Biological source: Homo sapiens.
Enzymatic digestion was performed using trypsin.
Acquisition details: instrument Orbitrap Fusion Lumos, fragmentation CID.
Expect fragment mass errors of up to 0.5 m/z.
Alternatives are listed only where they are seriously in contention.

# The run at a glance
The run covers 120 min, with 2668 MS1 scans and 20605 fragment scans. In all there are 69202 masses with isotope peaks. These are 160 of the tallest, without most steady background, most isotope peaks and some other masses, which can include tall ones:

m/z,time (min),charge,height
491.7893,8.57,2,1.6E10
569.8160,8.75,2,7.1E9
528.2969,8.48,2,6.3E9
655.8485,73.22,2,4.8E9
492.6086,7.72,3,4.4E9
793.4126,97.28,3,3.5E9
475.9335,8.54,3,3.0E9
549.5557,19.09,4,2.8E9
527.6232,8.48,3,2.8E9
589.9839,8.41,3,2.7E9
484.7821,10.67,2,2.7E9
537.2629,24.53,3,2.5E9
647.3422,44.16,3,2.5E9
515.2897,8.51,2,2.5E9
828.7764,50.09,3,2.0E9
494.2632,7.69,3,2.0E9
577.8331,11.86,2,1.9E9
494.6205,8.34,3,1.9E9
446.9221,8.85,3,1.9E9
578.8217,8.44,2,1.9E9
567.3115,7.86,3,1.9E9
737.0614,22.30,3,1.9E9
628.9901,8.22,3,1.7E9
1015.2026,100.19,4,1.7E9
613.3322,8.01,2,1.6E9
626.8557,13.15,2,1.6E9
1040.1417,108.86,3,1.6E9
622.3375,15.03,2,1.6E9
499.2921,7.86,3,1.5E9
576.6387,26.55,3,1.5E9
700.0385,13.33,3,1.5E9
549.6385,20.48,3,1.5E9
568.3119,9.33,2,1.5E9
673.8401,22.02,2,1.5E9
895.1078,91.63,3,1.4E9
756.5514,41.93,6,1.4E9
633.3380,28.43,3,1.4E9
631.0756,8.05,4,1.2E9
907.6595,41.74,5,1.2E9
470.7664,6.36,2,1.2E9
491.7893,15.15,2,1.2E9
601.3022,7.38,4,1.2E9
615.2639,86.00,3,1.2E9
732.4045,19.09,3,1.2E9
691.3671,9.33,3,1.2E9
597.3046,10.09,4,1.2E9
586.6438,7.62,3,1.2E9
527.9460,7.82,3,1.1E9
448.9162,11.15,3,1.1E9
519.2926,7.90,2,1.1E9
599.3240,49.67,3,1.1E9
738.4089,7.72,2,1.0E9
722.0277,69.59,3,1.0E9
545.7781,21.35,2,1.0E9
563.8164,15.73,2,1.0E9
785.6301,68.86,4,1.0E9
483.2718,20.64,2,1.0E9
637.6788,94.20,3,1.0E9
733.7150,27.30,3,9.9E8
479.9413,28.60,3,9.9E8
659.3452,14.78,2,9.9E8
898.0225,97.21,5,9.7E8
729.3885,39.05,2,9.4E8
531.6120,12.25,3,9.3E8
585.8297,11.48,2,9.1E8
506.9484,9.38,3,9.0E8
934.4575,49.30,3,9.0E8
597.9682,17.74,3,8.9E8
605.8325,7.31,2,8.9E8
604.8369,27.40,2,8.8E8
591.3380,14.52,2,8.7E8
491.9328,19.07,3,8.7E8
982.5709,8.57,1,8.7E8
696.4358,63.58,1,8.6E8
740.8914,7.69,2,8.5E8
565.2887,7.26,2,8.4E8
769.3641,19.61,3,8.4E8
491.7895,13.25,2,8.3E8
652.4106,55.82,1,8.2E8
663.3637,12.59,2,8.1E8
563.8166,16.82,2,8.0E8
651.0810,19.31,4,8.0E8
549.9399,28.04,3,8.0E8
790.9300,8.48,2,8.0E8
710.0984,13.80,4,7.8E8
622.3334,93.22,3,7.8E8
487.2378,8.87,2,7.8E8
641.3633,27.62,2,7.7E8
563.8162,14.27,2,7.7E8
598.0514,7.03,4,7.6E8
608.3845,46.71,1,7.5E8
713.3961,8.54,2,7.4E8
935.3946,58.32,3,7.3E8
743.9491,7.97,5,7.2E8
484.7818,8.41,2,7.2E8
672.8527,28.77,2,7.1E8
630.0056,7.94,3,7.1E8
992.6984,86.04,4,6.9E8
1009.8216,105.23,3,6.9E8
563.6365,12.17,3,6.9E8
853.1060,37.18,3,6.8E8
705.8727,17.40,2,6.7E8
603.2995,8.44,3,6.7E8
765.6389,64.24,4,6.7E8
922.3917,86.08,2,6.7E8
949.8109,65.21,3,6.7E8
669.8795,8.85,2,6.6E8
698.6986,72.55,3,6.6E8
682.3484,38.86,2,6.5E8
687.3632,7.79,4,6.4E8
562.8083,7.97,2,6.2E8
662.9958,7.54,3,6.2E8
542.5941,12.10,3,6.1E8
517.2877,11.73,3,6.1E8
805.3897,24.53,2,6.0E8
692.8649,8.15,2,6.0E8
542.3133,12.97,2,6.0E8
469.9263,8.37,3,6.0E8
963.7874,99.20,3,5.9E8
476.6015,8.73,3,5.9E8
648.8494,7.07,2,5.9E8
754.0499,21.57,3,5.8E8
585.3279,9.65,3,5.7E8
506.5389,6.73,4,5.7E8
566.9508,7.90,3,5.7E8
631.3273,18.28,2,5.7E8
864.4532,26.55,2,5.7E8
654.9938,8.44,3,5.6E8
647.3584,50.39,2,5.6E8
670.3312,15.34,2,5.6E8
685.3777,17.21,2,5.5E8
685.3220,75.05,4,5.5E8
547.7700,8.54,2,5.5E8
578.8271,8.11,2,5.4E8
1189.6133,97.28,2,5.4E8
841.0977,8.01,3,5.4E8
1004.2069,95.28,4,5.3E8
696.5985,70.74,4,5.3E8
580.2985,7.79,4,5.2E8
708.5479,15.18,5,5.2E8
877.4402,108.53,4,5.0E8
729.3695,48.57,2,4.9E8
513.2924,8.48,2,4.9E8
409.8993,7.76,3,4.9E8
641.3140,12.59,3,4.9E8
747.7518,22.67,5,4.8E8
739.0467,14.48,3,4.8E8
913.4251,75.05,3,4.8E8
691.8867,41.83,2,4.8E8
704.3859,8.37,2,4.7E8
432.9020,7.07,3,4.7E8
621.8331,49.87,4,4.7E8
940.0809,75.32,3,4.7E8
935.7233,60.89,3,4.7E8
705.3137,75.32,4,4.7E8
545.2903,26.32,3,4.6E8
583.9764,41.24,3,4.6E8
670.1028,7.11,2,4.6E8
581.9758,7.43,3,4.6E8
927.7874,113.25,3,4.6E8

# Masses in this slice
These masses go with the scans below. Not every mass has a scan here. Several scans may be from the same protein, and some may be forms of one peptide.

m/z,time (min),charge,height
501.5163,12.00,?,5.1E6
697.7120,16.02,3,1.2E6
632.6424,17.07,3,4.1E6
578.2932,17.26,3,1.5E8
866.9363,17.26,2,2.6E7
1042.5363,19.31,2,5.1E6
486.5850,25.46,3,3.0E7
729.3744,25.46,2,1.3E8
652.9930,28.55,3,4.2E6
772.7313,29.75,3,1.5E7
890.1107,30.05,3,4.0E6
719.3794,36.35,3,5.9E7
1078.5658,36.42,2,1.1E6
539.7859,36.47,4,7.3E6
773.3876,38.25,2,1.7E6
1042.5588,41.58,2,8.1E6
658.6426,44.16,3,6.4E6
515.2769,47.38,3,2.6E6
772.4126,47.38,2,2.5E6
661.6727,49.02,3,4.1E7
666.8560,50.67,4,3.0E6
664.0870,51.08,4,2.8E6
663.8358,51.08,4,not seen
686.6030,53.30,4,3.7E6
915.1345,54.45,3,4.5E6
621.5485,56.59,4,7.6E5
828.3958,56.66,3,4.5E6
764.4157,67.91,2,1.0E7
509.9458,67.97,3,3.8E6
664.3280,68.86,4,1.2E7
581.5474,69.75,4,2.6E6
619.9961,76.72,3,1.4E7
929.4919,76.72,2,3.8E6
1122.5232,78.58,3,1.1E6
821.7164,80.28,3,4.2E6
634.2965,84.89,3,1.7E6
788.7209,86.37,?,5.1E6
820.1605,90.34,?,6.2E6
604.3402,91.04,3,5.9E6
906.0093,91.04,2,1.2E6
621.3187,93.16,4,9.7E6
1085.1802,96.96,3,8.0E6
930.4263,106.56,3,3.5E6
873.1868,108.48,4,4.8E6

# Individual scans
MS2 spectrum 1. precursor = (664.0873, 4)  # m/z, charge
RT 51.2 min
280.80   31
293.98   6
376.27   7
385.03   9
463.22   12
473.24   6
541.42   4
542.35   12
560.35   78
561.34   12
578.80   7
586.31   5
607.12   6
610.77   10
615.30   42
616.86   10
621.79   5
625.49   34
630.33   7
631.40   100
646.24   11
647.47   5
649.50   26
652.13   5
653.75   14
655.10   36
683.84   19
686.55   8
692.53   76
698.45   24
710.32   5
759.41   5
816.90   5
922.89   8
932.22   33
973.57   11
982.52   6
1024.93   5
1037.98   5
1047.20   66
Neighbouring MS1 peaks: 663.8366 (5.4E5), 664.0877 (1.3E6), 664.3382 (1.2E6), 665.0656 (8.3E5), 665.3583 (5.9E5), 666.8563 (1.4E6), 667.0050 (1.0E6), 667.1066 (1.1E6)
Fragment ions:
- y3^2+, 280.80
- y1, 376.27
- y2, 463.22
- y3-18, 542.35
- y3, 560.35
- y3 M+1, 561.34
- b7^2+, 625.49
- y9^2+, 652.13
- y10-98^2+, 653.75
- b9-98^2+, 710.32
- b9^2+, 759.41
- b10^2+, 816.90
- b12^2+, 932.22
- b13-18^2+, 973.57
- b13^2+, 982.52
- b14-18^2+, 1037.98
- b14^2+, 1047.20
Best hit: [+229.1629]-MTSLETK[+229.1629]TS[+79.9663]DTETEPSK[+229.1629] via the M+1 peak
Confidence: tentative
Other possibilities: [+229.1629]-MTS[+79.9663]LETK[+229.1629]TSDTETEPSK[+229.1629] via the M+1 peak (doubtful); [+229.1629]-MTSLETK[+229.1629]T[+79.9663]SDTETEPSK[+229.1629] via the M+1 peak (doubtful); [+229.1629]-MTSLET[+79.9663]K[+229.1629]TSDTETEPSK[+229.1629] via the M+1 peak (doubtful)
The peaks do not settle the modification site.
From: Proliferation marker protein Ki-67 (MKI67, P46013)

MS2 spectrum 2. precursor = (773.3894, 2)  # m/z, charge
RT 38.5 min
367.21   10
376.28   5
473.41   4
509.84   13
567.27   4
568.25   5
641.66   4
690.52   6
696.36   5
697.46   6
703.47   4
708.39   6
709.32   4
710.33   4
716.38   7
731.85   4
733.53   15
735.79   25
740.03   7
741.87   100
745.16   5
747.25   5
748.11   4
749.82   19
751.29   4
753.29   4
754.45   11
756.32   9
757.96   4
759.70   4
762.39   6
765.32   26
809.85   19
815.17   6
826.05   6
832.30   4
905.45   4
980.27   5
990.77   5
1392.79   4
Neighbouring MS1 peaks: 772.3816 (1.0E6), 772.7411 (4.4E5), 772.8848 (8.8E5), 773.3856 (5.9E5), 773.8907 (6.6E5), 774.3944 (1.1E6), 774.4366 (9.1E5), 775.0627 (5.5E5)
Fragment ions: -
Best hit: not identified

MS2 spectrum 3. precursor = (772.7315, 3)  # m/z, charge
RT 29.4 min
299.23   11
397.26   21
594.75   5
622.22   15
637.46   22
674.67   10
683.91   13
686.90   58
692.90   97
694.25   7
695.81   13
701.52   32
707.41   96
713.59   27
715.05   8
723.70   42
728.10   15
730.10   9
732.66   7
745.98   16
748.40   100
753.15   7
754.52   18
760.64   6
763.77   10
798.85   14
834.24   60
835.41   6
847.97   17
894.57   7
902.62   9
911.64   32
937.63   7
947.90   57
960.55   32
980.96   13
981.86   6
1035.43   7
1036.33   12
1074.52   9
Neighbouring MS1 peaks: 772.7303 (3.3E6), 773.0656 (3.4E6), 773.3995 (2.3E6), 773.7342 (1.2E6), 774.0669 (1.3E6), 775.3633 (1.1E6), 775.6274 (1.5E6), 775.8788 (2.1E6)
Fragment ions:
- b1, 397.26
- y7-98^2+, 594.75
- b3, 622.22
- y9-98^2+ or y8^2+, 692.90
- b8^2+, 694.25
- y5, 748.40
- b5, 834.24
- b5 M+1, 835.41
- y11^2+, 847.97
- y13-98^2+ or y12^2+, 911.64
- y13^2+, 960.55
Best hit: [+229.1629]-S[+79.9663]PQPDPVK[+229.1629]T[+79.9663]PTSSK[+229.1629]
Confidence: tentative
Other possibilities: [+229.1629]-S[+79.9663]PQPDPVK[+229.1629]TPTSS[+79.9663]K[+229.1629] (doubtful); [+229.1629]-S[+79.9663]PQPDPVK[+229.1629]TPTS[+79.9663]SK[+229.1629] (doubtful); [+229.1629]-S[+79.9663]PQPDPVK[+229.1629]TPT[+79.9663]SSK[+229.1629] (doubtful)
The peaks do not settle the modification site.
From: Proliferation marker protein Ki-67 (MKI67, P46013)

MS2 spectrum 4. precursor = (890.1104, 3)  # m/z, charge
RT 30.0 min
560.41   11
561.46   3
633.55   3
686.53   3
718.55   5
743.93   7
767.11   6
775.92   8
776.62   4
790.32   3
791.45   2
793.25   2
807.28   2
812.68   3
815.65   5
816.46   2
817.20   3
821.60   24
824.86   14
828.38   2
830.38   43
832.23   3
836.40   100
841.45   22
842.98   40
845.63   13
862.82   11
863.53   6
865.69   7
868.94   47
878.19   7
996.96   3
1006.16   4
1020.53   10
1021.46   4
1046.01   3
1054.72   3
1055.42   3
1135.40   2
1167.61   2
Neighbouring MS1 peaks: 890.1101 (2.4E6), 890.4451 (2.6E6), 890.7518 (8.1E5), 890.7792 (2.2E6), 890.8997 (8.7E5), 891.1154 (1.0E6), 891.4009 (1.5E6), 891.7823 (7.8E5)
Fragment ions:
- y3, 560.41
- y3 M+1, 561.46
- b9-98^2+, 718.55
- b10-98^2+, 775.92
- b5, 807.28
- b10^2+, 824.86
- b14-98^2+, 1006.16
- y7, 1020.53
- y7 M+1, 1021.46
- b15-98^2+, 1054.72
Best hit: [+229.1629]-M[+15.9949]TSLETK[+229.1629]TS[+79.9663]DTETEPSK[+229.1629]
Confidence: tentative
Other possibilities: [+229.1629]-M[+15.9949]TSLETK[+229.1629]T[+79.9663]SDTETEPSK[+229.1629] (doubtful); [+229.1629]-M[+15.9949]TSLET[+79.9663]K[+229.1629]TSDTETEPSK[+229.1629] (doubtful); [+229.1629]-M[+15.9949]TS[+79.9663]LETK[+229.1629]TSDTETEPSK[+229.1629] (doubtful)
The peaks do not settle the modification site.
From: Proliferation marker protein Ki-67 (MKI67, P46013)

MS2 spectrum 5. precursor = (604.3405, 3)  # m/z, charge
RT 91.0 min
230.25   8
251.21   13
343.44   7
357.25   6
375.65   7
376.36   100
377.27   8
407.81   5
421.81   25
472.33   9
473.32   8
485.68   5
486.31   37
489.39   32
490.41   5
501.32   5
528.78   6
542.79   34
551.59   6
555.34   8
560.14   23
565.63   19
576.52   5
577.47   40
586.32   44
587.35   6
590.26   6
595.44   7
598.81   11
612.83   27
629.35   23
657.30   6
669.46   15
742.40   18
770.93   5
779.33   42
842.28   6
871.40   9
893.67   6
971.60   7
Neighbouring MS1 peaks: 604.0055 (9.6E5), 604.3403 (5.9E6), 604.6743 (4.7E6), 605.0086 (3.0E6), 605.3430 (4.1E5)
Fragment ions:
- b2^2+, 251.21
- b4^2+, 357.25
- y1, 376.36
- y1 M+1, 377.27
- b5^2+, 421.81
- y2-17, 472.33
- b6^2+, 486.31
- y2, 489.39
- y2 M+1, 490.41
- b2, 501.32
- b7^2+, 542.79
- y3, 560.14
- b8-98^2+, 577.47
- a3, 586.32
- b9-98^2+, 612.83
- y4-98, 629.35
- b10-98^2+, 669.46
- y5-98, 742.40
- b6, 971.60
Best hit: [+229.1629]-RDIVEELS[+79.9663]ALK[+229.1629]
Confidence: confident
Other possibilities: -
From: Proliferation marker protein Ki-67 (MKI67, P46013)

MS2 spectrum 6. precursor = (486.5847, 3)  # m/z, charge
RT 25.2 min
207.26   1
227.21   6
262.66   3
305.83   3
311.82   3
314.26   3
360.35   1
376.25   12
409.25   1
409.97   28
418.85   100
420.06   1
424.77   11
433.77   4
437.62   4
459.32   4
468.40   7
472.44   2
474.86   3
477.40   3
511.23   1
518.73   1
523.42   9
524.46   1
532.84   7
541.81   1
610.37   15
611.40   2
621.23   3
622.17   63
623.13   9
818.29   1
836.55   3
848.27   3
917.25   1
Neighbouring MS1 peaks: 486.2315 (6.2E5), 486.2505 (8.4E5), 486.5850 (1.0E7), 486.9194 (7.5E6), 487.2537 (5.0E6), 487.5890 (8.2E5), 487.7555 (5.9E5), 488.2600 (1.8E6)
Fragment ions:
- y3^2+, 305.83
- y1, 376.25
- y5-18^2+, 409.97
- y5^2+, 418.85
- b5^2+, 424.77
- b6-18^2+, 459.32
- b6^2+, 468.40
- y2, 523.42
- b7-18^2+, 532.84
- y3, 610.37
- y3 M+1, 611.40
- b4-98, 621.23
- b3, 622.17
- b3 M+1, 623.13
- y5, 836.55
- b5, 848.27
Best hit: [+229.1629]-S[+79.9663]PQPESFK[+229.1629]
Confidence: confident
Other possibilities: -
From: Proliferation marker protein Ki-67 (MKI67, P46013)

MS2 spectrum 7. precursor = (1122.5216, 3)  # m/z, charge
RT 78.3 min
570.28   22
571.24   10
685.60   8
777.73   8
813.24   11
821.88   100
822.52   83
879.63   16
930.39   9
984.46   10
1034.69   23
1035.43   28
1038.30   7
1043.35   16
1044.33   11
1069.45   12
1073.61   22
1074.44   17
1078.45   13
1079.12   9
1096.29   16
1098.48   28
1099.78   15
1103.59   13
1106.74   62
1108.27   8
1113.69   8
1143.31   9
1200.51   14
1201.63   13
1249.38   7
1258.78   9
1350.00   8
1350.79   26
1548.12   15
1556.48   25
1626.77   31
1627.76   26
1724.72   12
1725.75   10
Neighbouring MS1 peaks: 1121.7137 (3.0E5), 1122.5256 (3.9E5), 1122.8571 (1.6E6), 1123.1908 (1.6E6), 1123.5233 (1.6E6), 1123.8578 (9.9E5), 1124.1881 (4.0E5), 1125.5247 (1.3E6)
Fragment ions:
- y4, 570.28
- y4 M+1, 571.24
- b12-98^2+ or y13-18^2+, 813.24
- y13^2+, 821.88
- b6-18, 984.46
- y17^2+, 1034.69
- y9, 1043.35
- y9 M+1, 1044.33
- b8-98, 1200.51
- b8-98 M+1, 1201.63
- b21-98^2+, 1350.00
Best hit: [+229.1629]-EYYSTES[+79.9663]EPLTNGGQK[+229.1629]PSSSDTFFR
Confidence: doubtful
Other possibilities: [+229.1629]-EYYS[+79.9663]TESEPLTNGGQK[+229.1629]PSSSDTFFR (doubtful); [+229.1629]-EYYSTESEPLT[+79.9663]NGGQK[+229.1629]PSSSDTFFR (doubtful); [+229.1629]-EYYST[+79.9663]ESEPLTNGGQK[+229.1629]PSSSDTFFR (doubtful)
The peaks do not settle the modification site.
From: Bridge-like lipid transfer protein family member 3B (BLTP3B, A0JNW5), if the peptide is right

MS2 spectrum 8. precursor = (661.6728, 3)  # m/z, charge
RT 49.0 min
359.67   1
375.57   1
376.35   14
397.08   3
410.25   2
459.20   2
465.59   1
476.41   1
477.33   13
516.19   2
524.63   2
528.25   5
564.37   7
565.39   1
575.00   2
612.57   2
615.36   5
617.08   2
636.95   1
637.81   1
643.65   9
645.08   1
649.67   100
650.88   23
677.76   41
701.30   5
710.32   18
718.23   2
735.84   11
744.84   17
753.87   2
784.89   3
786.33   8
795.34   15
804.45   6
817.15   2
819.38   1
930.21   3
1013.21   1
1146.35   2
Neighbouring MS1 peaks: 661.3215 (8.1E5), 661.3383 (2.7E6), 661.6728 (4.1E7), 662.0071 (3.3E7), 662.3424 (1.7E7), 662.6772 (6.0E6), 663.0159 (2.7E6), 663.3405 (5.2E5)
Fragment ions:
- y1, 376.35
- b1, 397.08
- y2, 477.33
- y3, 564.37
- y3 M+1, 565.39
- b9-18^2+, 615.36
- b11-18^2+, 701.30
- b11^2+, 710.32
- b12-18^2+, 744.84
- b12^2+, 753.87
- y13-18^2+, 784.89
- b13-18^2+, 795.34
- b13^2+, 804.45
Best hit: [+229.1629]-S[+79.9663]PPPELTDTATSTK[+229.1629]
Confidence: leaning
Other possibilities: -
From: Proliferation marker protein Ki-67 (MKI67, P46013), if the peptide is right

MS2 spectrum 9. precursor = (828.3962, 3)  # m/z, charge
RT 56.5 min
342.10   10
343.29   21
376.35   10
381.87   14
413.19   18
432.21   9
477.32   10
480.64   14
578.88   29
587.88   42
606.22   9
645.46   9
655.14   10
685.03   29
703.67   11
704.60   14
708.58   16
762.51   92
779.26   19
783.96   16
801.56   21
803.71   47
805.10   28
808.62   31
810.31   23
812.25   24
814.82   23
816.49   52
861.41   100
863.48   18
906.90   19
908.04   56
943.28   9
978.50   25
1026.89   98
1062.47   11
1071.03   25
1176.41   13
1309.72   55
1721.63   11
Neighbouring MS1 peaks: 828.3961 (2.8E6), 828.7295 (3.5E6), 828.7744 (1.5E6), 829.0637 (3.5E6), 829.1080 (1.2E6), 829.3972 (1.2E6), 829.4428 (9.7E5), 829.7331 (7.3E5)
Fragment ions:
- b1, 343.29
- y1, 376.35
- y5^2+, 381.87
- y6^2+, 432.21
- y2, 477.32
- y9-18^2+, 578.88
- y9^2+, 587.88
- b9-98^2+, 606.22
- y10^2+, 645.46
- b10-98^2+ or b9^2+, 655.14
- b11-98^2+, 704.60
- y5, 762.51
- y13^2+, 801.56
- b13-98^2+, 812.25
- b13^2+, 861.41
- y6, 863.48
- y7, 978.50
- y17^2+, 1071.03
- b8-18, 1176.41
- b9, 1309.72
- b13, 1721.63
Best hit: [+229.1629]-IPC[+57.0215]DS[+79.9663]PQSDPVDTPTSTK[+229.1629]
Confidence: confident
Other possibilities: -
From: Proliferation marker protein Ki-67 (MKI67, P46013)

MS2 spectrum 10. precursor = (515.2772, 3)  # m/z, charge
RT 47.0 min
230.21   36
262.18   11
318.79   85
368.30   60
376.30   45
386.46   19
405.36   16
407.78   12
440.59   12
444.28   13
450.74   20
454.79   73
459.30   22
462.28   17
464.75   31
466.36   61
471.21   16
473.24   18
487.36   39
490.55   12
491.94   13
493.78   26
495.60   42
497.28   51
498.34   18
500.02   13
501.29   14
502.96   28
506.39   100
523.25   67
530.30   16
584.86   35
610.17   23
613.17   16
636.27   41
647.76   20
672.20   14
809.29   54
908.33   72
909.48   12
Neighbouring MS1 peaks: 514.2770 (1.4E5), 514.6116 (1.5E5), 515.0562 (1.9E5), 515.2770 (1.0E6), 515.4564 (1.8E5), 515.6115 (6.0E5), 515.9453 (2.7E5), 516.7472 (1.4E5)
Fragment ions:
- y2^2+, 262.18
- y3^2+, 318.79
- y4^2+, 368.30
- y1, 376.30
- b5^2+, 405.36
- b6^2+, 454.79
- b7-98^2+, 462.28
- y6^2+, 466.36
- y2, 523.25
- b8^2+, 584.86
- b3, 613.17
- y3, 636.27
- b5, 809.29
- b6, 908.33
- b6 M+1, 909.48
Best hit: [+229.1629]-S[+79.9663]SEPVVIM[+15.9949]K[+229.1629]
Confidence: tentative
Other possibilities: [+229.1629]-SS[+79.9663]EPVVIM[+15.9949]K[+229.1629] (tentative)
The peaks do not settle the modification site.
From: Proliferation marker protein Ki-67 (MKI67, P46013)

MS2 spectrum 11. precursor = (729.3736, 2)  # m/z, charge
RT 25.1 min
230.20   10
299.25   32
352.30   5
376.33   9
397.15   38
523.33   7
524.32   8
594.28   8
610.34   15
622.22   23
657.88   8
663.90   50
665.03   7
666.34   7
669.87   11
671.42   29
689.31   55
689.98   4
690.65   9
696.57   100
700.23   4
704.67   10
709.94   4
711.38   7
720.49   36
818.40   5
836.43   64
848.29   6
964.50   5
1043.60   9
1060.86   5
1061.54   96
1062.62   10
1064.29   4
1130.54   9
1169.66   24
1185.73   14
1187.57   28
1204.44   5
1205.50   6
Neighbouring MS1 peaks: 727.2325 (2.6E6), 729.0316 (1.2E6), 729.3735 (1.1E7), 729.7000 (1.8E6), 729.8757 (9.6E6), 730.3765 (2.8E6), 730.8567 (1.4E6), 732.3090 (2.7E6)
The same neutral mass as scan 6, at another charge and at about the same time. Shared peaks include that scan's b3, b5, y1, y2, y3 and y5.
Fragment ions:
- y1, 376.33
- b1, 397.15
- y2, 523.33
- b3-98, 524.32
- a3, 594.28
- y3, 610.34
- b3, 622.22
- parent-18^2+, 720.49
- y5-18, 818.40
- y5, 836.43
- b5, 848.29
- y6, 964.50
- y7-18, 1043.60
- y7, 1061.54
- y7 M+1, 1062.62
- b7-18, 1064.29
Best hit: [+229.1629]-S[+79.9663]PQPESFK[+229.1629]
Confidence: confident
Other possibilities: -
From: Proliferation marker protein Ki-67 (MKI67, P46013)

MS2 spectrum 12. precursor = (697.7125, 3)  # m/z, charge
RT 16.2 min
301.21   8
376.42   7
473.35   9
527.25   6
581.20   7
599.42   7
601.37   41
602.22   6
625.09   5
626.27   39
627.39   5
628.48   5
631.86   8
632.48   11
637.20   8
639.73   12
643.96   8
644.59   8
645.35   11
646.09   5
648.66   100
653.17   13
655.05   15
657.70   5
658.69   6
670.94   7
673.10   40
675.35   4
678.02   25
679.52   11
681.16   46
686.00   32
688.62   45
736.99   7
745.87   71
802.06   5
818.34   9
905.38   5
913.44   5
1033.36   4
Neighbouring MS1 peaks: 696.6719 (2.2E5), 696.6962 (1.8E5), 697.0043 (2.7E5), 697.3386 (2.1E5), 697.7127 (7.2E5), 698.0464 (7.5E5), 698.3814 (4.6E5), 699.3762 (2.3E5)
Fragment ions:
- y3^2+, 301.21
- y1, 376.42
- b3, 527.25
- b8^2+, 581.20
- y3, 601.37
- y3 M+1, 602.22
- y9-18^2+, 628.48
- b9^2+, 645.35
- y4, 688.62
- b11-18^2+, 736.99
- b11^2+, 745.87
- b5, 818.34
- b6, 905.38
- y6-17, 913.44
- b7, 1033.36
Best hit: [+229.1629]-TPVQYSQQQNSPQK[+229.1629]
Confidence: confident
Other possibilities: -
From: Proliferation marker protein Ki-67 (MKI67, P46013)

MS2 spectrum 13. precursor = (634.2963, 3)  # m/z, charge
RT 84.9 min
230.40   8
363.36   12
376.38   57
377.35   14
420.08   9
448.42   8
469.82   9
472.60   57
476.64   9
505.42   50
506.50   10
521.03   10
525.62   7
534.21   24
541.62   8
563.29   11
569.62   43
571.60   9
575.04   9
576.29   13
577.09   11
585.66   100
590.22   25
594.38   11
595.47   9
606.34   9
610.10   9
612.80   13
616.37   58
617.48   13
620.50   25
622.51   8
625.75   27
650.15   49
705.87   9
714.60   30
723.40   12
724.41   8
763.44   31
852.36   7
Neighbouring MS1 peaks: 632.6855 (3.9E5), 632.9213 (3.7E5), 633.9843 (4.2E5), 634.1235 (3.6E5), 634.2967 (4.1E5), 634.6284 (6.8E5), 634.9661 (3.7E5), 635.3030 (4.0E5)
Fragment ions:
- y1, 376.38
- b2, 448.42
- y2, 505.42
- y2 M+1, 506.50
- y6^2+, 525.62
- b8-98^2+, 576.29
- y7^2+, 590.22
- b8-18^2+, 616.37
- b9-98^2+, 650.15
- b10-98^2+, 714.60
- b4, 723.40
- b5, 852.36
Best hit: [+229.1629]-FAFQEDDS[+79.9663]FEK[+229.1629]
Confidence: confident
Other possibilities: -
From: Mitochondrial fission regulator 2 (MTFR2, Q6P444)

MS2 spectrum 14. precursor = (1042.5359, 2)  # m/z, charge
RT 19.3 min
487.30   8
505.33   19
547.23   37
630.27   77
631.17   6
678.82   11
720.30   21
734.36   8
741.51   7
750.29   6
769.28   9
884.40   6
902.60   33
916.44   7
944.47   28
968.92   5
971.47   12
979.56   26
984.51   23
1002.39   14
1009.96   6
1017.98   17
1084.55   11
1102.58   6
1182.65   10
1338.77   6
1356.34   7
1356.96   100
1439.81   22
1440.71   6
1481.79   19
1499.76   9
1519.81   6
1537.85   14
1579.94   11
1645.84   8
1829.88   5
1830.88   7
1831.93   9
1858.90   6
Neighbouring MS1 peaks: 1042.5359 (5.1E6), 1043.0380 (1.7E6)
Fragment ions:
- y2-18, 487.30
- y2, 505.33
- b3, 547.23
- b4-98, 630.27
- b4-98 M+1, 631.17
- y9^2+, 678.82
- y5, 734.36
- b11-98^2+, 741.51
- y10^2+, 769.28
- y7-18, 884.40
- y7, 902.60
- b6-98, 1084.55
- b6, 1182.65
- y9-18, 1338.77
- y9, 1356.96
- y10-98, 1439.81
- y10-98 M+1, 1440.71
- b11-98, 1481.79
- y10-18, 1519.81
- y10, 1537.85
- b11, 1579.94
Best hit: [+229.1629]-AMDT[+79.9663]PK[+229.1629]PAGGDEK[+229.1629]
Confidence: confident
Other possibilities: -
From: Proliferation marker protein Ki-67 (MKI67, P46013)

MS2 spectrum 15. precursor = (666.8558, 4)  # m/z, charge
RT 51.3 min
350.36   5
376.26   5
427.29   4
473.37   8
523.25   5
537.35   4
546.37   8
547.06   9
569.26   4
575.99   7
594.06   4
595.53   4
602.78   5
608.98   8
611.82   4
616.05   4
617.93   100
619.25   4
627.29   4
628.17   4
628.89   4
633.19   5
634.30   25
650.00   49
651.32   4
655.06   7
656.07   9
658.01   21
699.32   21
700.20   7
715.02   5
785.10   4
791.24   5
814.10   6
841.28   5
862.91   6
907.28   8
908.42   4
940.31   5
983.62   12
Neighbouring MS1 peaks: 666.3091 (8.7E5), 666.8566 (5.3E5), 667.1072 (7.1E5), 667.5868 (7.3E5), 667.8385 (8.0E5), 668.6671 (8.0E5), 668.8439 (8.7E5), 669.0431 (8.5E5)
Fragment ions:
- y1, 376.26
- y2, 473.37
- y12^3+, 608.98
- b10^2+, 627.29
- y7^2+, 656.07
- y4, 699.32
- y4 M+1, 700.20
- y11-98^2+, 814.10
- b6, 841.28
- y11^2+, 862.91
- b14^2+, 983.62
Best hit: [+229.1629]-ASQPDLVDTPTS[+79.9663]SK[+229.1629]PQ[+0.9840]PK[+229.1629]
Confidence: doubtful
Other possibilities: -
From: Proliferation marker protein Ki-67 (MKI67, P46013), if the peptide is right

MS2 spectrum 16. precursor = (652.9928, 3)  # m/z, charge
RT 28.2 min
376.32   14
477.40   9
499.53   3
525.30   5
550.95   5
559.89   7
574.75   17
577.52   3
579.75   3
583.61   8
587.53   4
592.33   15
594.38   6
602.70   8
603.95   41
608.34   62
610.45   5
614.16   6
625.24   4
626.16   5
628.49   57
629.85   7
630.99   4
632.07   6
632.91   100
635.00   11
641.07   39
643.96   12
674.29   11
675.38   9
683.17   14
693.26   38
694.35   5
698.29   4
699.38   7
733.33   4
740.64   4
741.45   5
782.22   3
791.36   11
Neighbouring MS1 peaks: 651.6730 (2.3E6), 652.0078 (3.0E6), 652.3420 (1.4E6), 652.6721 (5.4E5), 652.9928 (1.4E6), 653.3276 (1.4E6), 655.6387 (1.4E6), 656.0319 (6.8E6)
Fragment ions:
- y1, 376.32
- y2 or b7-98^2+, 477.40
- y8^2+, 559.89
- b8^2+ or b9-98^2+, 583.61
- y3, 592.33
- y9-98^2+, 594.38
- b9^2+, 632.91
- b10-18^2+, 674.29
- b10^2+, 683.17
- y4, 693.26
- y4 M+1, 694.35
- b5-98, 741.45
- b12^2+, 791.36
Best hit: [+229.1629]-LNQSS[+79.9663]PDNVTDTK[+229.1629]
Confidence: fairly confident
Other possibilities: [+229.1629]-LNQS[+79.9663]SPDNVTDTK[+229.1629] (doubtful)
The peaks do not settle the modification site.
From: Calmodulin-regulated spectrin-associated protein 2 (CAMSAP2, Q08AD1)

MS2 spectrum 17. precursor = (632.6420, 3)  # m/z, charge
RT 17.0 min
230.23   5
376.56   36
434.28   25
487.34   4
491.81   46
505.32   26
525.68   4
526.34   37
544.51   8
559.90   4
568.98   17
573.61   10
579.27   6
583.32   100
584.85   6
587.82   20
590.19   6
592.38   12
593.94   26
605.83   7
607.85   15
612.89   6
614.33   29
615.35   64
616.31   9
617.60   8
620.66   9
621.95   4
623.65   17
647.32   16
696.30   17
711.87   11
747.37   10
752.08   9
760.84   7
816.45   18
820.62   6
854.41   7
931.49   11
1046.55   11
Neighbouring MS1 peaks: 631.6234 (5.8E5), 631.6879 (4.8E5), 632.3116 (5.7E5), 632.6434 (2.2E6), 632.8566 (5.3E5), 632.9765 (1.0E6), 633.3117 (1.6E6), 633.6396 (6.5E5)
Fragment ions:
- b6^2+, 376.56
- b7^2+, 434.28
- y2-18, 487.34
- b8^2+, 491.81
- y2, 505.32
- b9-98^2+ or b4-18, 526.34
- b4, 544.51
- y8-98^2+, 592.38
- b5, 615.35
- b5 M+1, 616.31
- b11-98^2+, 647.32
- b11^2+, 696.30
- b12-98^2+ or y10-17^2+, 711.87
- y4, 747.37
- b12^2+, 760.84
- y5-98, 816.45
- y6-98, 931.49
- y7-98, 1046.55
Best hit: [+229.1629]-VGASAHDDS[+79.9663]LEEK[+229.1629]
Confidence: confident
Other possibilities: -
From: Structure-specific endonuclease subunit SLX4 (SLX4, Q8IY92)

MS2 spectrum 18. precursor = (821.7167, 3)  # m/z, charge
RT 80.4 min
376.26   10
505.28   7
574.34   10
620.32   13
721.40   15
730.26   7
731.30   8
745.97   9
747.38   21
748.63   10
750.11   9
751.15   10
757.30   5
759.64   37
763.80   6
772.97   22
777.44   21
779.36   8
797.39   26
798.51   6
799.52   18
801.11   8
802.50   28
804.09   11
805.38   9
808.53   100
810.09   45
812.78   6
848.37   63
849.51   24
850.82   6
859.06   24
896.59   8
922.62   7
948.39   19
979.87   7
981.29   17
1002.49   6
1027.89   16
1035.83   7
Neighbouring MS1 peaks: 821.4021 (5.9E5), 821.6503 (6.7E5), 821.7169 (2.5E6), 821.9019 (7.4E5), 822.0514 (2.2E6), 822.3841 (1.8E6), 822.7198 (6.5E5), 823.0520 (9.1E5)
Fragment ions:
- y1, 376.26
- y2, 505.28
- y3, 620.32
- y4, 721.40
- y10^2+, 731.30
- b4, 747.38
- b12-98^2+, 757.30
- y11^2+ or y12-98^2+, 759.64
- b12-18^2+, 797.39
- y12-18^2+, 799.52
- y12^2+, 808.53
- y13-98^2+, 810.09
- b5, 848.37
- b5 M+1, 849.51
- y13^2+, 859.06
- b14^2+, 922.62
- b15^2+, 979.87
- b7, 1002.49
Best hit: [+229.1629]-ELFQTPGPSEES[+79.9663]MTDEK[+229.1629]
Confidence: leaning
Other possibilities: [+229.1629]-ELFQTPGPS[+79.9663]EESMTDEK[+229.1629] (doubtful)
The peaks do not settle the modification site.
From: Proliferation marker protein Ki-67 (MKI67, P46013)

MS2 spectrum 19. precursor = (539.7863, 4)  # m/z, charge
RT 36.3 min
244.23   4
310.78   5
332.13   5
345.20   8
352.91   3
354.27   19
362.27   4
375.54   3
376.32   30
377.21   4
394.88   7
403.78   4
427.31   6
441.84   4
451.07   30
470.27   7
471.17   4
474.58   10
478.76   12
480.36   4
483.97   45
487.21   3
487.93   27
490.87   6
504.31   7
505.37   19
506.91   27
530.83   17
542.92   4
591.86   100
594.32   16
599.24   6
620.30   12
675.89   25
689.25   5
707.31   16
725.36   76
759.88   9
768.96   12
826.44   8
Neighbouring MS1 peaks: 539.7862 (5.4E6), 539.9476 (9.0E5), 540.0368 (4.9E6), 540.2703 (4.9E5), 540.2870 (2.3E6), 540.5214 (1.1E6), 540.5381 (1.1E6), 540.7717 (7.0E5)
Fragment ions:
- y3^2+, 310.78
- y4^2+, 354.27
- y1, 376.32
- y1 M+1, 377.21
- y5^2+, 403.78
- y7-18^2+, 478.76
- y2-18, 487.21
- y7^2+, 487.93
- y2, 505.37
- b6-98^2+, 542.92
- b6^2+, 591.86
- y3, 620.30
- b8^2+, 675.89
- y4, 707.31
- b9^2+, 725.36
- b10-18^2+, 759.88
- b10^2+, 768.96
- b11^2+, 826.44
Best hit: [+229.1629]-AMDT[+79.9663]PK[+229.1629]PAVSDEK[+229.1629]
Confidence: confident
Other possibilities: -
From: Proliferation marker protein Ki-67 (MKI67, P46013)

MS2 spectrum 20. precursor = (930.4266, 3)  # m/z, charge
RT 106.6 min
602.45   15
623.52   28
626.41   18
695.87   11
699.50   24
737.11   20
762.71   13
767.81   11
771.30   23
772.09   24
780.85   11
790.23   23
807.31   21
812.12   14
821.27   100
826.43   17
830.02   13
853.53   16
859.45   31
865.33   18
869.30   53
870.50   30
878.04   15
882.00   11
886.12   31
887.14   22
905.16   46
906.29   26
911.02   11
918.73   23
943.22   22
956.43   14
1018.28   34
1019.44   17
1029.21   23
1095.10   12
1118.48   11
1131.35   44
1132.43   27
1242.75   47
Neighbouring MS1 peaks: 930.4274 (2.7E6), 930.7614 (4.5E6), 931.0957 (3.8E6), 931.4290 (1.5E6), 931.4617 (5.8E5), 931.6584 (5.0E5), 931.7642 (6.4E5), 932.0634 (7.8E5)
Fragment ions:
- b4, 626.41
- b12-18^2+, 699.50
- b13^2+, 737.11
- b14-18^2+, 771.30
- b14^2+, 780.85
- y6, 790.23
- y7-98 or y15-18^2+, 807.31
- b15^2+, 830.02
- b6, 869.30
- b6 M+1, 870.50
- b16^2+, 886.12
- y7, 905.16
- y7 M+1, 906.29
- b17^2+, 943.22
- b7, 956.43
- y8, 1018.28
- y8 M+1, 1019.44
- y9, 1131.35
Best hit: [+229.1629]-EGPLGWSSDGSLGSVLLDS[+79.9663]PSS[+79.9663]PR
Confidence: tentative
Other possibilities: [+229.1629]-EGPLGWSSDGSLGSVLLDS[+79.9663]PS[+79.9663]SPR (doubtful); [+229.1629]-EGPLGWSSDGSLGSVLLDSPS[+79.9663]S[+79.9663]PR (doubtful)
The peaks do not settle the modification site.
From: LIM domain-containing protein 1 (LIMD1, Q9UGP4)

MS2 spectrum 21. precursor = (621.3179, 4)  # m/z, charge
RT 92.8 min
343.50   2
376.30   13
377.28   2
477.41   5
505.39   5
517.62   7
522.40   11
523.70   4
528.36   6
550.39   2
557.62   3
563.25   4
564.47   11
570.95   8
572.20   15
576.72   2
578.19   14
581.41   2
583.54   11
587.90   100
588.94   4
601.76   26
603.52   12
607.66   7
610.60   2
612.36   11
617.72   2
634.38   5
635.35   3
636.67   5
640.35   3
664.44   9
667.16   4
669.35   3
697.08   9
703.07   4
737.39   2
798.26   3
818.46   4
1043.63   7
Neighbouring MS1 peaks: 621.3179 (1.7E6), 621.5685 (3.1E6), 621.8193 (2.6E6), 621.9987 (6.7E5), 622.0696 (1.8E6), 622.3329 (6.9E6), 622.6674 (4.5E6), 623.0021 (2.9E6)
Fragment ions:
- y1, 376.30
- y1 M+1, 377.28
- y2, 477.41
- y3, 564.47
- y10^2+, 640.35
- y11^2+, 697.08
Best hit: [+229.1629]-IPC[+57.0215]ES[+79.9663]PPLEVVDTTASTK[+229.1629]
Confidence: fairly confident
Other possibilities: -
From: Proliferation marker protein Ki-67 (MKI67, P46013)

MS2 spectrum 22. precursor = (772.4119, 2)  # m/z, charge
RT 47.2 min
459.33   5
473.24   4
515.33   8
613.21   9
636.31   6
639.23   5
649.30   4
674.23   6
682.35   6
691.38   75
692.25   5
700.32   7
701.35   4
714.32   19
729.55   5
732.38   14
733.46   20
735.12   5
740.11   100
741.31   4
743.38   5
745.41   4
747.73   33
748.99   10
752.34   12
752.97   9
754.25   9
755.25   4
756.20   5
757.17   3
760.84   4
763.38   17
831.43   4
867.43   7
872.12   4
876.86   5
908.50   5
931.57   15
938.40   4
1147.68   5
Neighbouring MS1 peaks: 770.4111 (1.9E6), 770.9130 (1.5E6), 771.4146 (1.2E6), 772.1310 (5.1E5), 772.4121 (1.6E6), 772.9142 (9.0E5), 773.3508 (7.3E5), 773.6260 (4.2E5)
Fragment ions:
- b3-98, 515.33
- b3, 613.21
- y3, 636.31
- a4, 682.35
- parent-18^2+, 763.38
- b6, 908.50
- y6, 931.57
- y8, 1147.68
Best hit: [+229.1629]-S[+79.9663]SEPVVIM[+15.9949]K[+229.1629]
Confidence: leaning
Other possibilities: [+229.1629]-SS[+79.9663]EPVVIM[+15.9949]K[+229.1629] (doubtful)
The peaks do not settle the modification site.
From: Proliferation marker protein Ki-67 (MKI67, P46013)

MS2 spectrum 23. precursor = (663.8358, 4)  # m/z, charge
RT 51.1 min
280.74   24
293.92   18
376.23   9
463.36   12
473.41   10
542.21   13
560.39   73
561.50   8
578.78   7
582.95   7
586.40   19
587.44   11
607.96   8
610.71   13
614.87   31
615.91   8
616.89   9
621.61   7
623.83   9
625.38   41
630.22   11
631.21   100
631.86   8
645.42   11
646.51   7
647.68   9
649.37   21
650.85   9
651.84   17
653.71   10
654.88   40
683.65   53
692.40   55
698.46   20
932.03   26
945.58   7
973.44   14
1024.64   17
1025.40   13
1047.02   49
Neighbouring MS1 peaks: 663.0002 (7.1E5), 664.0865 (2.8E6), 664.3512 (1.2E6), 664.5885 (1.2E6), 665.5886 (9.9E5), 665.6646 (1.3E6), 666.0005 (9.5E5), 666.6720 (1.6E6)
Fragment ions:
- y3^2+, 280.74
- y1, 376.23
- y2, 463.36
- y3, 560.39
- y3 M+1, 561.50
- y12^3+, 621.61
- b7^2+, 625.38
- y13-98^3+, 631.86
- y9^2+, 651.84
- b13-18^2+, 973.44
Best hit: [+229.1629]-MTSLETK[+229.1629]TS[+79.9663]DTETEPSK[+229.1629]
Confidence: doubtful
Other possibilities: [+229.1629]-MTSLETK[+229.1629]TSDT[+79.9663]ETEPSK[+229.1629] (doubtful); [+229.1629]-MTSLETK[+229.1629]TSDTET[+79.9663]EPSK[+229.1629] (doubtful); [+229.1629]-MTSLETK[+229.1629]T[+79.9663]SDTETEPSK[+229.1629] (doubtful)
The peaks do not settle the modification site.
From: Proliferation marker protein Ki-67 (MKI67, P46013)

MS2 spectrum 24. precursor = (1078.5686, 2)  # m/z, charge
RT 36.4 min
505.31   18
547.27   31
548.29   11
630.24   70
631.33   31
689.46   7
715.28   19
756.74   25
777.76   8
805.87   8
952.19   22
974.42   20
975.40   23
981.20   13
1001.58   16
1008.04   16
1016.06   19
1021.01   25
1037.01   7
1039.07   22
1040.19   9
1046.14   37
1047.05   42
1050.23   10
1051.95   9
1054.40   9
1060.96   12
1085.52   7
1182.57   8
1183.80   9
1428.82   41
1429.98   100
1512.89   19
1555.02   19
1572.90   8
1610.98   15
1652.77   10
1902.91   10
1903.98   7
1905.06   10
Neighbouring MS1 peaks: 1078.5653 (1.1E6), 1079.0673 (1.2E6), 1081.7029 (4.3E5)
Fragment ions:
- y2, 505.31
- b3, 547.27
- b3 M+1, 548.29
- b4-98, 630.24
- b4-98 M+1, 631.33
- y4-18, 689.46
- y9^2+, 715.28
- y10-98^2+, 756.74
- b11-98^2+, 777.76
- y10^2+, 805.87
- y7, 974.42
- b6, 1182.57
- y9, 1428.82
Best hit: [+229.1629]-AMDT[+79.9663]PK[+229.1629]PAVSDEK[+229.1629]
Confidence: fairly confident
Other possibilities: -
From: Proliferation marker protein Ki-67 (MKI67, P46013)

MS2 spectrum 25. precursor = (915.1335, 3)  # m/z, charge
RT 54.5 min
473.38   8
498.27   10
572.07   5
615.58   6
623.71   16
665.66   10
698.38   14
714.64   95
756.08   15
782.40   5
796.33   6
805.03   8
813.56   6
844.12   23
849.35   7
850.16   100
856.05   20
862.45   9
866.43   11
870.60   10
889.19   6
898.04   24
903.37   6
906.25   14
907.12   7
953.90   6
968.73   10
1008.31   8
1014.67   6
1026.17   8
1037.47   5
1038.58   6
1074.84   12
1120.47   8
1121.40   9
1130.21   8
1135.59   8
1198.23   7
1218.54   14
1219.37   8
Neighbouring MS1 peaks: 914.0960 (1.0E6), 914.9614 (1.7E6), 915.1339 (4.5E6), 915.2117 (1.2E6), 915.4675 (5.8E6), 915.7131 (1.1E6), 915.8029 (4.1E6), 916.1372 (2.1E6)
Fragment ions:
- y2, 473.38
- b3-98, 498.27
- y6^2+, 572.07
- y7^2+, 615.58
- y4 or b10-18^2+, 698.38
- y9^2+, 714.64
- y10-98^2+, 756.08
- y10^2+, 805.03
- y11-98^2+, 813.56
- y11^2+, 862.45
- y13^2+, 968.73
- b14-18^2+, 1014.67
- b8-98, 1037.47
- y15^2+, 1074.84
- b8, 1135.59
- b9-98, 1218.54
- b9-98 M+1, 1219.37
Best hit: [+229.1629]-AS[+79.9663]QPDLVDT[+79.9663]PTSSK[+229.1629]PQPK[+229.1629]
Confidence: fairly confident
Other possibilities: -
From: Proliferation marker protein Ki-67 (MKI67, P46013)

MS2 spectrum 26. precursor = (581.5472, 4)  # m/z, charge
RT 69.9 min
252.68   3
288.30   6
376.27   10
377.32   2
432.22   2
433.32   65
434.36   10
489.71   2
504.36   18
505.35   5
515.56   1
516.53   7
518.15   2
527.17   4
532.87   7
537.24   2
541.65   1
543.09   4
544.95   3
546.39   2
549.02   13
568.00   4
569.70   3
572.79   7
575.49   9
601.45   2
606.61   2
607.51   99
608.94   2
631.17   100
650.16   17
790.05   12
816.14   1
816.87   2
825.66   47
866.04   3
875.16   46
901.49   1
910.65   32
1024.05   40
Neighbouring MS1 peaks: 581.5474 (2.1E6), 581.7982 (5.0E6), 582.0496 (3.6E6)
Fragment ions:
- y3^2+, 252.68
- y4^2+, 288.30
- y1, 376.27
- y1 M+1, 377.32
- y2, 433.32
- y2 M+1, 434.36
- y3, 504.36
- y3 M+1, 505.35
- y4, 575.49
- y11^2+, 650.16
- b11^2+, 790.05
- b12^2+, 825.66
- b13-18^2+, 866.04
- b13^2+, 875.16
- b14^2+, 910.65
Best hit: [+229.1629]-ELFQT[+79.9663]PGHTEEAVAAGK[+229.1629]
Confidence: fairly confident
Other possibilities: [+229.1629]-ELFQTPGHT[+79.9663]EEAVAAGK[+229.1629] (doubtful)
The peaks do not settle the modification site.
From: Proliferation marker protein Ki-67 (MKI67, P46013)

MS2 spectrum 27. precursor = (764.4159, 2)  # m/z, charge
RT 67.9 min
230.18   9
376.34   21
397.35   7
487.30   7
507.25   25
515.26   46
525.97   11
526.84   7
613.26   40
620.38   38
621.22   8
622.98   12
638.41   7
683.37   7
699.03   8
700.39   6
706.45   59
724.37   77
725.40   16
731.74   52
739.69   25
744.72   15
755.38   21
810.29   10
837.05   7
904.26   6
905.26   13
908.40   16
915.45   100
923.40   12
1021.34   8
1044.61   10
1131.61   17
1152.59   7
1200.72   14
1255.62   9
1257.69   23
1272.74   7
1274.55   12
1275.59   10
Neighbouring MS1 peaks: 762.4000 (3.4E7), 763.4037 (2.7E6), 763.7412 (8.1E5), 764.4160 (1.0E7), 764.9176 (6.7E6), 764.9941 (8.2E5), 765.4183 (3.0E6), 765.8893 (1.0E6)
Fragment ions:
- y1, 376.34
- y2, 507.25
- b3-98, 515.26
- b3, 613.26
- y3, 620.38
- y3 M+1, 621.22
- parent-18^2+, 755.38
- b6-98, 810.29
- b6, 908.40
- y6, 915.45
- b7-98, 923.40
- y7, 1044.61
- y8, 1131.61
- b8, 1152.59
Best hit: [+229.1629]-S[+79.9663]SEPVVIMK[+229.1629]
Confidence: fairly confident
Other possibilities: [+229.1629]-SS[+79.9663]EPVVIMK[+229.1629] (doubtful)
The peaks do not settle the modification site.
From: Proliferation marker protein Ki-67 (MKI67, P46013)

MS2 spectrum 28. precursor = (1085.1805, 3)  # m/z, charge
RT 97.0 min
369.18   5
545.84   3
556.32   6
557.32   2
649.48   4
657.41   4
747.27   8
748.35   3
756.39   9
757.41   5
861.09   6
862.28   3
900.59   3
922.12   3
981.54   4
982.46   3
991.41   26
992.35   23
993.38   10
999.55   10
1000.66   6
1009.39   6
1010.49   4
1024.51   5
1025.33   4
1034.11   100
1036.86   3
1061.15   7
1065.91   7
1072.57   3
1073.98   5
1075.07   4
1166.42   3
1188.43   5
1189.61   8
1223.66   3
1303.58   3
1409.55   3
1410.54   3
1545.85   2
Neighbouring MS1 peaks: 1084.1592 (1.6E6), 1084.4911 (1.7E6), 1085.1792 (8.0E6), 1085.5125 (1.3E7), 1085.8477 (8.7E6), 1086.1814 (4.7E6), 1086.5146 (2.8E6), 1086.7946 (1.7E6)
Fragment ions:
- y3, 369.18
- y10-98^2+, 545.84
- b3, 556.32
- b3 M+1, 557.32
- b4, 657.41
- y6, 747.27
- y6 M+1, 748.35
- b5, 756.39
- b5 M+1, 757.41
- b7, 900.59
- b8-18, 981.54
- y9-98, 991.41
- y8, 992.35
- y8 M+1, 993.38
- b8, 999.55
- b8 M+1, 1000.66
- b17-18^2+, 1024.51
- b18-18^2+, 1073.98
- y10, 1188.43
Best hit: [+229.1629]-NVLTVGSVSSEELDENYVPMNPNS[+79.9663]PPR
Confidence: fairly confident
Other possibilities: -
From: GRB2-associated-binding protein 1 (GAB1, Q13480)

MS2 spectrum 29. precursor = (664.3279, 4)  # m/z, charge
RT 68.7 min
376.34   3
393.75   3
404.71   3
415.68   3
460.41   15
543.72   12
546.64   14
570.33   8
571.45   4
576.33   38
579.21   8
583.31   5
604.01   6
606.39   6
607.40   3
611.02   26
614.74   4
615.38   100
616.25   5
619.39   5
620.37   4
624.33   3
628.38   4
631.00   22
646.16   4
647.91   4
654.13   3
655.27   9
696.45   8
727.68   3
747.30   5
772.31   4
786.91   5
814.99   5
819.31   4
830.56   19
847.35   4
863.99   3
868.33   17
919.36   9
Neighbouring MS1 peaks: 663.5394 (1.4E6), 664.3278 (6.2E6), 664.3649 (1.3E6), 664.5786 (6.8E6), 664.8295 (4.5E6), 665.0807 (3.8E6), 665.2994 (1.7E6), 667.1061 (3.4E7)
Fragment ions:
- y1, 376.34
- y6^2+, 460.41
- y11-98^3+ or y10^3+, 543.72
- y11^3+, 576.33
- b8-98^2+, 583.31
- b3, 619.39
- y8^2+, 696.45
- b4, 747.30
- y9^2+, 786.91
- y11-98^2+, 814.99
- b10-98^2+, 819.31
- b5-98, 830.56
- y11^2+, 863.99
- b10^2+ or b11-98^2+, 868.33
- y6, 919.36
Best hit: [+229.1629]-ELFQT[+79.9663]PGT[+79.9663]DK[+229.1629]PTTDEK[+229.1629]
Confidence: confident
Other possibilities: -
From: Proliferation marker protein Ki-67 (MKI67, P46013)

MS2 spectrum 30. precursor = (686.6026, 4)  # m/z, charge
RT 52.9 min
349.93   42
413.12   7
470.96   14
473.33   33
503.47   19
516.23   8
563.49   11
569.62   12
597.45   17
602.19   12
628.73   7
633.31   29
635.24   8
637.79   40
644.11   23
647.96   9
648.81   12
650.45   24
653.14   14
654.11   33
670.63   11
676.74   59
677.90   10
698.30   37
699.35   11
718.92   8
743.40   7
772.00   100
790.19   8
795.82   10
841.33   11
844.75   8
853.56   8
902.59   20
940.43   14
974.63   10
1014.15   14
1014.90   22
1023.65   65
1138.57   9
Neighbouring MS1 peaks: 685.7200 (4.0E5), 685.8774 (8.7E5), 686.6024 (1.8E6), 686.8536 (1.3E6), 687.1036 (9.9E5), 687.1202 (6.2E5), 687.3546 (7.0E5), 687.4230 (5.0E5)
Fragment ions:
- y4^2+, 349.93
- y2, 473.33
- y9^3+, 503.47
- b3, 516.23
- y12^3+, 635.24
- y4, 698.30
- y4 M+1, 699.35
- y15^3+, 743.40
- b13-98^2+ or y10-98^2+, 795.82
- b6, 841.33
- y11-98^2+, 853.56
- y11^2+, 902.59
- b7, 940.43
- b14-98^2+, 974.63
- b14-17^2+ or b14-18^2+, 1014.90
- b14^2+, 1023.65
- b9-98, 1138.57
Best hit: [+229.1629]-ASQPDLVDT[+79.9663]PTS[+79.9663]SK[+229.1629]PQPK[+229.1629]
Confidence: tentative
Other possibilities: [+229.1629]-ASQPDLVDT[+79.9663]PT[+79.9663]SSK[+229.1629]PQPK[+229.1629] (doubtful); [+229.1629]-ASQPDLVDT[+79.9663]PTSS[+79.9663]K[+229.1629]PQPK[+229.1629] (doubtful); [+229.1629]-ASQPDLVDTPTS[+79.9663]S[+79.9663]K[+229.1629]PQPK[+229.1629] (doubtful)
The peaks do not settle the modification site.
From: Proliferation marker protein Ki-67 (MKI67, P46013)

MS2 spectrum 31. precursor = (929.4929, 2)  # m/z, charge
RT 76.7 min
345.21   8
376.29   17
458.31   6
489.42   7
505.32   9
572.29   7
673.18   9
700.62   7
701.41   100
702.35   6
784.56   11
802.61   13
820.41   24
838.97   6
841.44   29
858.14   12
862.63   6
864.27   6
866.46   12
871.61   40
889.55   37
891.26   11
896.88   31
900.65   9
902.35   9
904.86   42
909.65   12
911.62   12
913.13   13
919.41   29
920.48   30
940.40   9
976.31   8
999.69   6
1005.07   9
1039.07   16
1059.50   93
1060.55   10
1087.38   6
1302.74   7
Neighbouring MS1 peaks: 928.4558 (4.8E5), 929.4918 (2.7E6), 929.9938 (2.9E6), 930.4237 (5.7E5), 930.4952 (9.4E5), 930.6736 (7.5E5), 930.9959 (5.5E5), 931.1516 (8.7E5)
Fragment ions:
- b1, 345.21
- y1, 376.29
- b2, 458.31
- y2, 505.32
- b3, 572.29
- y4, 701.41
- y4 M+1, 702.35
- y5-98, 784.56
- b5, 820.41
- y6-98, 841.44
- y5-18, 864.27
- b6, 919.41
- parent-18^2+, 920.48
- y7-98, 940.40
- b8-98, 1059.50
- b8-98 M+1, 1060.55
- y10-98, 1302.74
Best hit: [+229.1629]-DINTFVGT[+79.9663]PVEK[+229.1629]
Confidence: confident
Other possibilities: -
From: Proliferation marker protein Ki-67 (MKI67, P46013)

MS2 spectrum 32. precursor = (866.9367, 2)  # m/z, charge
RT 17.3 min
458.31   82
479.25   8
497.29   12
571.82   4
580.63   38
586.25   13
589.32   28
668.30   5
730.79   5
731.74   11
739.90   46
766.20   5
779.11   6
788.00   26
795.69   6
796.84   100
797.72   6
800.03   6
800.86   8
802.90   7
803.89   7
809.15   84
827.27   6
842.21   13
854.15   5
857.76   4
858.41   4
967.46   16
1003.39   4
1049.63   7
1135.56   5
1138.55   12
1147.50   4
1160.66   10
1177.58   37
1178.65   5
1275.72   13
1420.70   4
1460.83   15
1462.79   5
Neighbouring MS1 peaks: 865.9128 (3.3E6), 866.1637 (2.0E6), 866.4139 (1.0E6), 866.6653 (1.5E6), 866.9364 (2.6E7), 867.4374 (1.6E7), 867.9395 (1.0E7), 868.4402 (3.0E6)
Fragment ions:
- b2, 458.31
- y8^2+, 497.29
- b3, 586.25
- y11-98^2+, 589.32
- y6-98, 668.30
- b12-98^2+, 730.79
- y6, 766.20
- b7, 967.46
- y10-98, 1049.63
- y10, 1147.50
- y11-98, 1177.58
- y11-98 M+1, 1178.65
- y11, 1275.72
- b12-98, 1460.83
Best hit: [+229.1629]-LDQPGNLPGS[+79.9663]NRR
Confidence: confident
Other possibilities: -
From: Proliferation marker protein Ki-67 (MKI67, P46013)

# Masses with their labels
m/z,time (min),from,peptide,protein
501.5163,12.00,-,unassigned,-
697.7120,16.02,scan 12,[+229.1629]-TPVQYSQQQNSPQK[+229.1629],MKI67
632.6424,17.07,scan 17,[+229.1629]-VGASAHDDS[+79.9663]LEEK[+229.1629],SLX4
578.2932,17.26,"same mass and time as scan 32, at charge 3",[+229.1629]-LDQPGNLPGS[+79.9663]NRR,MKI67
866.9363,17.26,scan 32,[+229.1629]-LDQPGNLPGS[+79.9663]NRR,MKI67
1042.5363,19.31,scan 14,[+229.1629]-AMDT[+79.9663]PK[+229.1629]PAGGDEK[+229.1629],MKI67
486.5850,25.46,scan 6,[+229.1629]-S[+79.9663]PQPESFK[+229.1629],MKI67
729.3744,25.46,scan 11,[+229.1629]-S[+79.9663]PQPESFK[+229.1629],MKI67
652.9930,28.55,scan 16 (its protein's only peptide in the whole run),[+229.1629]-LNQSS[+79.9663]PDNVTDTK[+229.1629] (site uncertain),CAMSAP2 (rests on one peptide)
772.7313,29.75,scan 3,[+229.1629]-S[+79.9663]PQPDPVK[+229.1629]T[+79.9663]PTSSK[+229.1629] (site uncertain),MKI67
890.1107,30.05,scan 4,[+229.1629]-M[+15.9949]TSLETK[+229.1629]TS[+79.9663]DTETEPSK[+229.1629] (site uncertain),MKI67
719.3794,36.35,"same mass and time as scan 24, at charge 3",[+229.1629]-AMDT[+79.9663]PK[+229.1629]PAVSDEK[+229.1629],MKI67
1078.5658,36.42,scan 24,[+229.1629]-AMDT[+79.9663]PK[+229.1629]PAVSDEK[+229.1629],MKI67
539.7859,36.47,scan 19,[+229.1629]-AMDT[+79.9663]PK[+229.1629]PAVSDEK[+229.1629],MKI67
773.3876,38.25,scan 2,unassigned,-
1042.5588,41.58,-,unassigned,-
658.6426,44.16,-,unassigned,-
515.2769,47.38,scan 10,[+229.1629]-S[+79.9663]SEPVVIM[+15.9949]K[+229.1629] (site uncertain),MKI67
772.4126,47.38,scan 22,[+229.1629]-S[+79.9663]SEPVVIM[+15.9949]K[+229.1629] (site uncertain),MKI67
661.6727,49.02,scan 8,[+229.1629]-S[+79.9663]PPPELTDTATSTK[+229.1629] (uncertain),"MKI67, if the peptide is right"
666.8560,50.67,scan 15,[+229.1629]-ASQPDLVDTPTS[+79.9663]SK[+229.1629]PQ[+0.9840]PK[+229.1629] (only a guess),"MKI67, if the peptide is right"
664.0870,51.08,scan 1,[+229.1629]-MTSLETK[+229.1629]TS[+79.9663]DTETEPSK[+229.1629] via the M+1 peak (site uncertain),MKI67
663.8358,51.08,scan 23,[+229.1629]-MTSLETK[+229.1629]TS[+79.9663]DTETEPSK[+229.1629] (site uncertain),MKI67
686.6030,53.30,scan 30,[+229.1629]-ASQPDLVDT[+79.9663]PTS[+79.9663]SK[+229.1629]PQPK[+229.1629] (site uncertain),MKI67
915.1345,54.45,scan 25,[+229.1629]-AS[+79.9663]QPDLVDT[+79.9663]PTSSK[+229.1629]PQPK[+229.1629],MKI67
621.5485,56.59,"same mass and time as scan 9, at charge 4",[+229.1629]-IPC[+57.0215]DS[+79.9663]PQSDPVDTPTSTK[+229.1629],MKI67
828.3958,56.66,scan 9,[+229.1629]-IPC[+57.0215]DS[+79.9663]PQSDPVDTPTSTK[+229.1629],MKI67
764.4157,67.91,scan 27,[+229.1629]-S[+79.9663]SEPVVIMK[+229.1629] (site uncertain),MKI67
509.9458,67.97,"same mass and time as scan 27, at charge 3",[+229.1629]-S[+79.9663]SEPVVIMK[+229.1629] (site uncertain),MKI67
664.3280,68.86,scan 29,[+229.1629]-ELFQT[+79.9663]PGT[+79.9663]DK[+229.1629]PTTDEK[+229.1629],MKI67
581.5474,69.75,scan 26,[+229.1629]-ELFQT[+79.9663]PGHTEEAVAAGK[+229.1629] (site uncertain),MKI67
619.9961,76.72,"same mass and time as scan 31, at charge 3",[+229.1629]-DINTFVGT[+79.9663]PVEK[+229.1629],MKI67
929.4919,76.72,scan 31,[+229.1629]-DINTFVGT[+79.9663]PVEK[+229.1629],MKI67
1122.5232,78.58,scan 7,[+229.1629]-EYYSTES[+79.9663]EPLTNGGQK[+229.1629]PSSSDTFFR (only a guess),"BLTP3B, if the peptide is right"
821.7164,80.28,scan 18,[+229.1629]-ELFQTPGPSEES[+79.9663]MTDEK[+229.1629] (site uncertain),MKI67
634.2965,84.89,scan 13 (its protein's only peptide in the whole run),[+229.1629]-FAFQEDDS[+79.9663]FEK[+229.1629],MTFR2 (rests on one peptide)
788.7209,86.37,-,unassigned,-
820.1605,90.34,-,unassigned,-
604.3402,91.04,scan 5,[+229.1629]-RDIVEELS[+79.9663]ALK[+229.1629],MKI67
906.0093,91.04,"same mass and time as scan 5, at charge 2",[+229.1629]-RDIVEELS[+79.9663]ALK[+229.1629],MKI67
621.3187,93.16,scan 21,[+229.1629]-IPC[+57.0215]ES[+79.9663]PPLEVVDTTASTK[+229.1629],MKI67
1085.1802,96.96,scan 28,[+229.1629]-NVLTVGSVSSEELDENYVPMNPNS[+79.9663]PPR,GAB1
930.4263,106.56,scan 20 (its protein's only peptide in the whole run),[+229.1629]-EGPLGWSSDGSLGSVLLDS[+79.9663]PSS[+79.9663]PR (site uncertain),LIMD1 (rests on one peptide)
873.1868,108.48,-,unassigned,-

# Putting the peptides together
- Scans 1, 3, 4, 5, 6, 9, 10, 11, 12, 14, 18, 19, 21, 22, 23, 24, 25, 26, 27, 29, 30, 31 and 32: 16 peptides of Proliferation marker protein Ki-67 (MKI67, P46013). These scans cover residues 347-360, 851-867, 1107-1123, 1249-1266, 1351-1367, 1739-1756, 1806-1818, 1916-1927, 1983-1996, 2128-2138, 2265-2277, 2321-2336, 2386-2398, 2466-2473, 2704-2721 and 3041-3049 of its 3256 residues. Scans 8 and 15 may belong here too.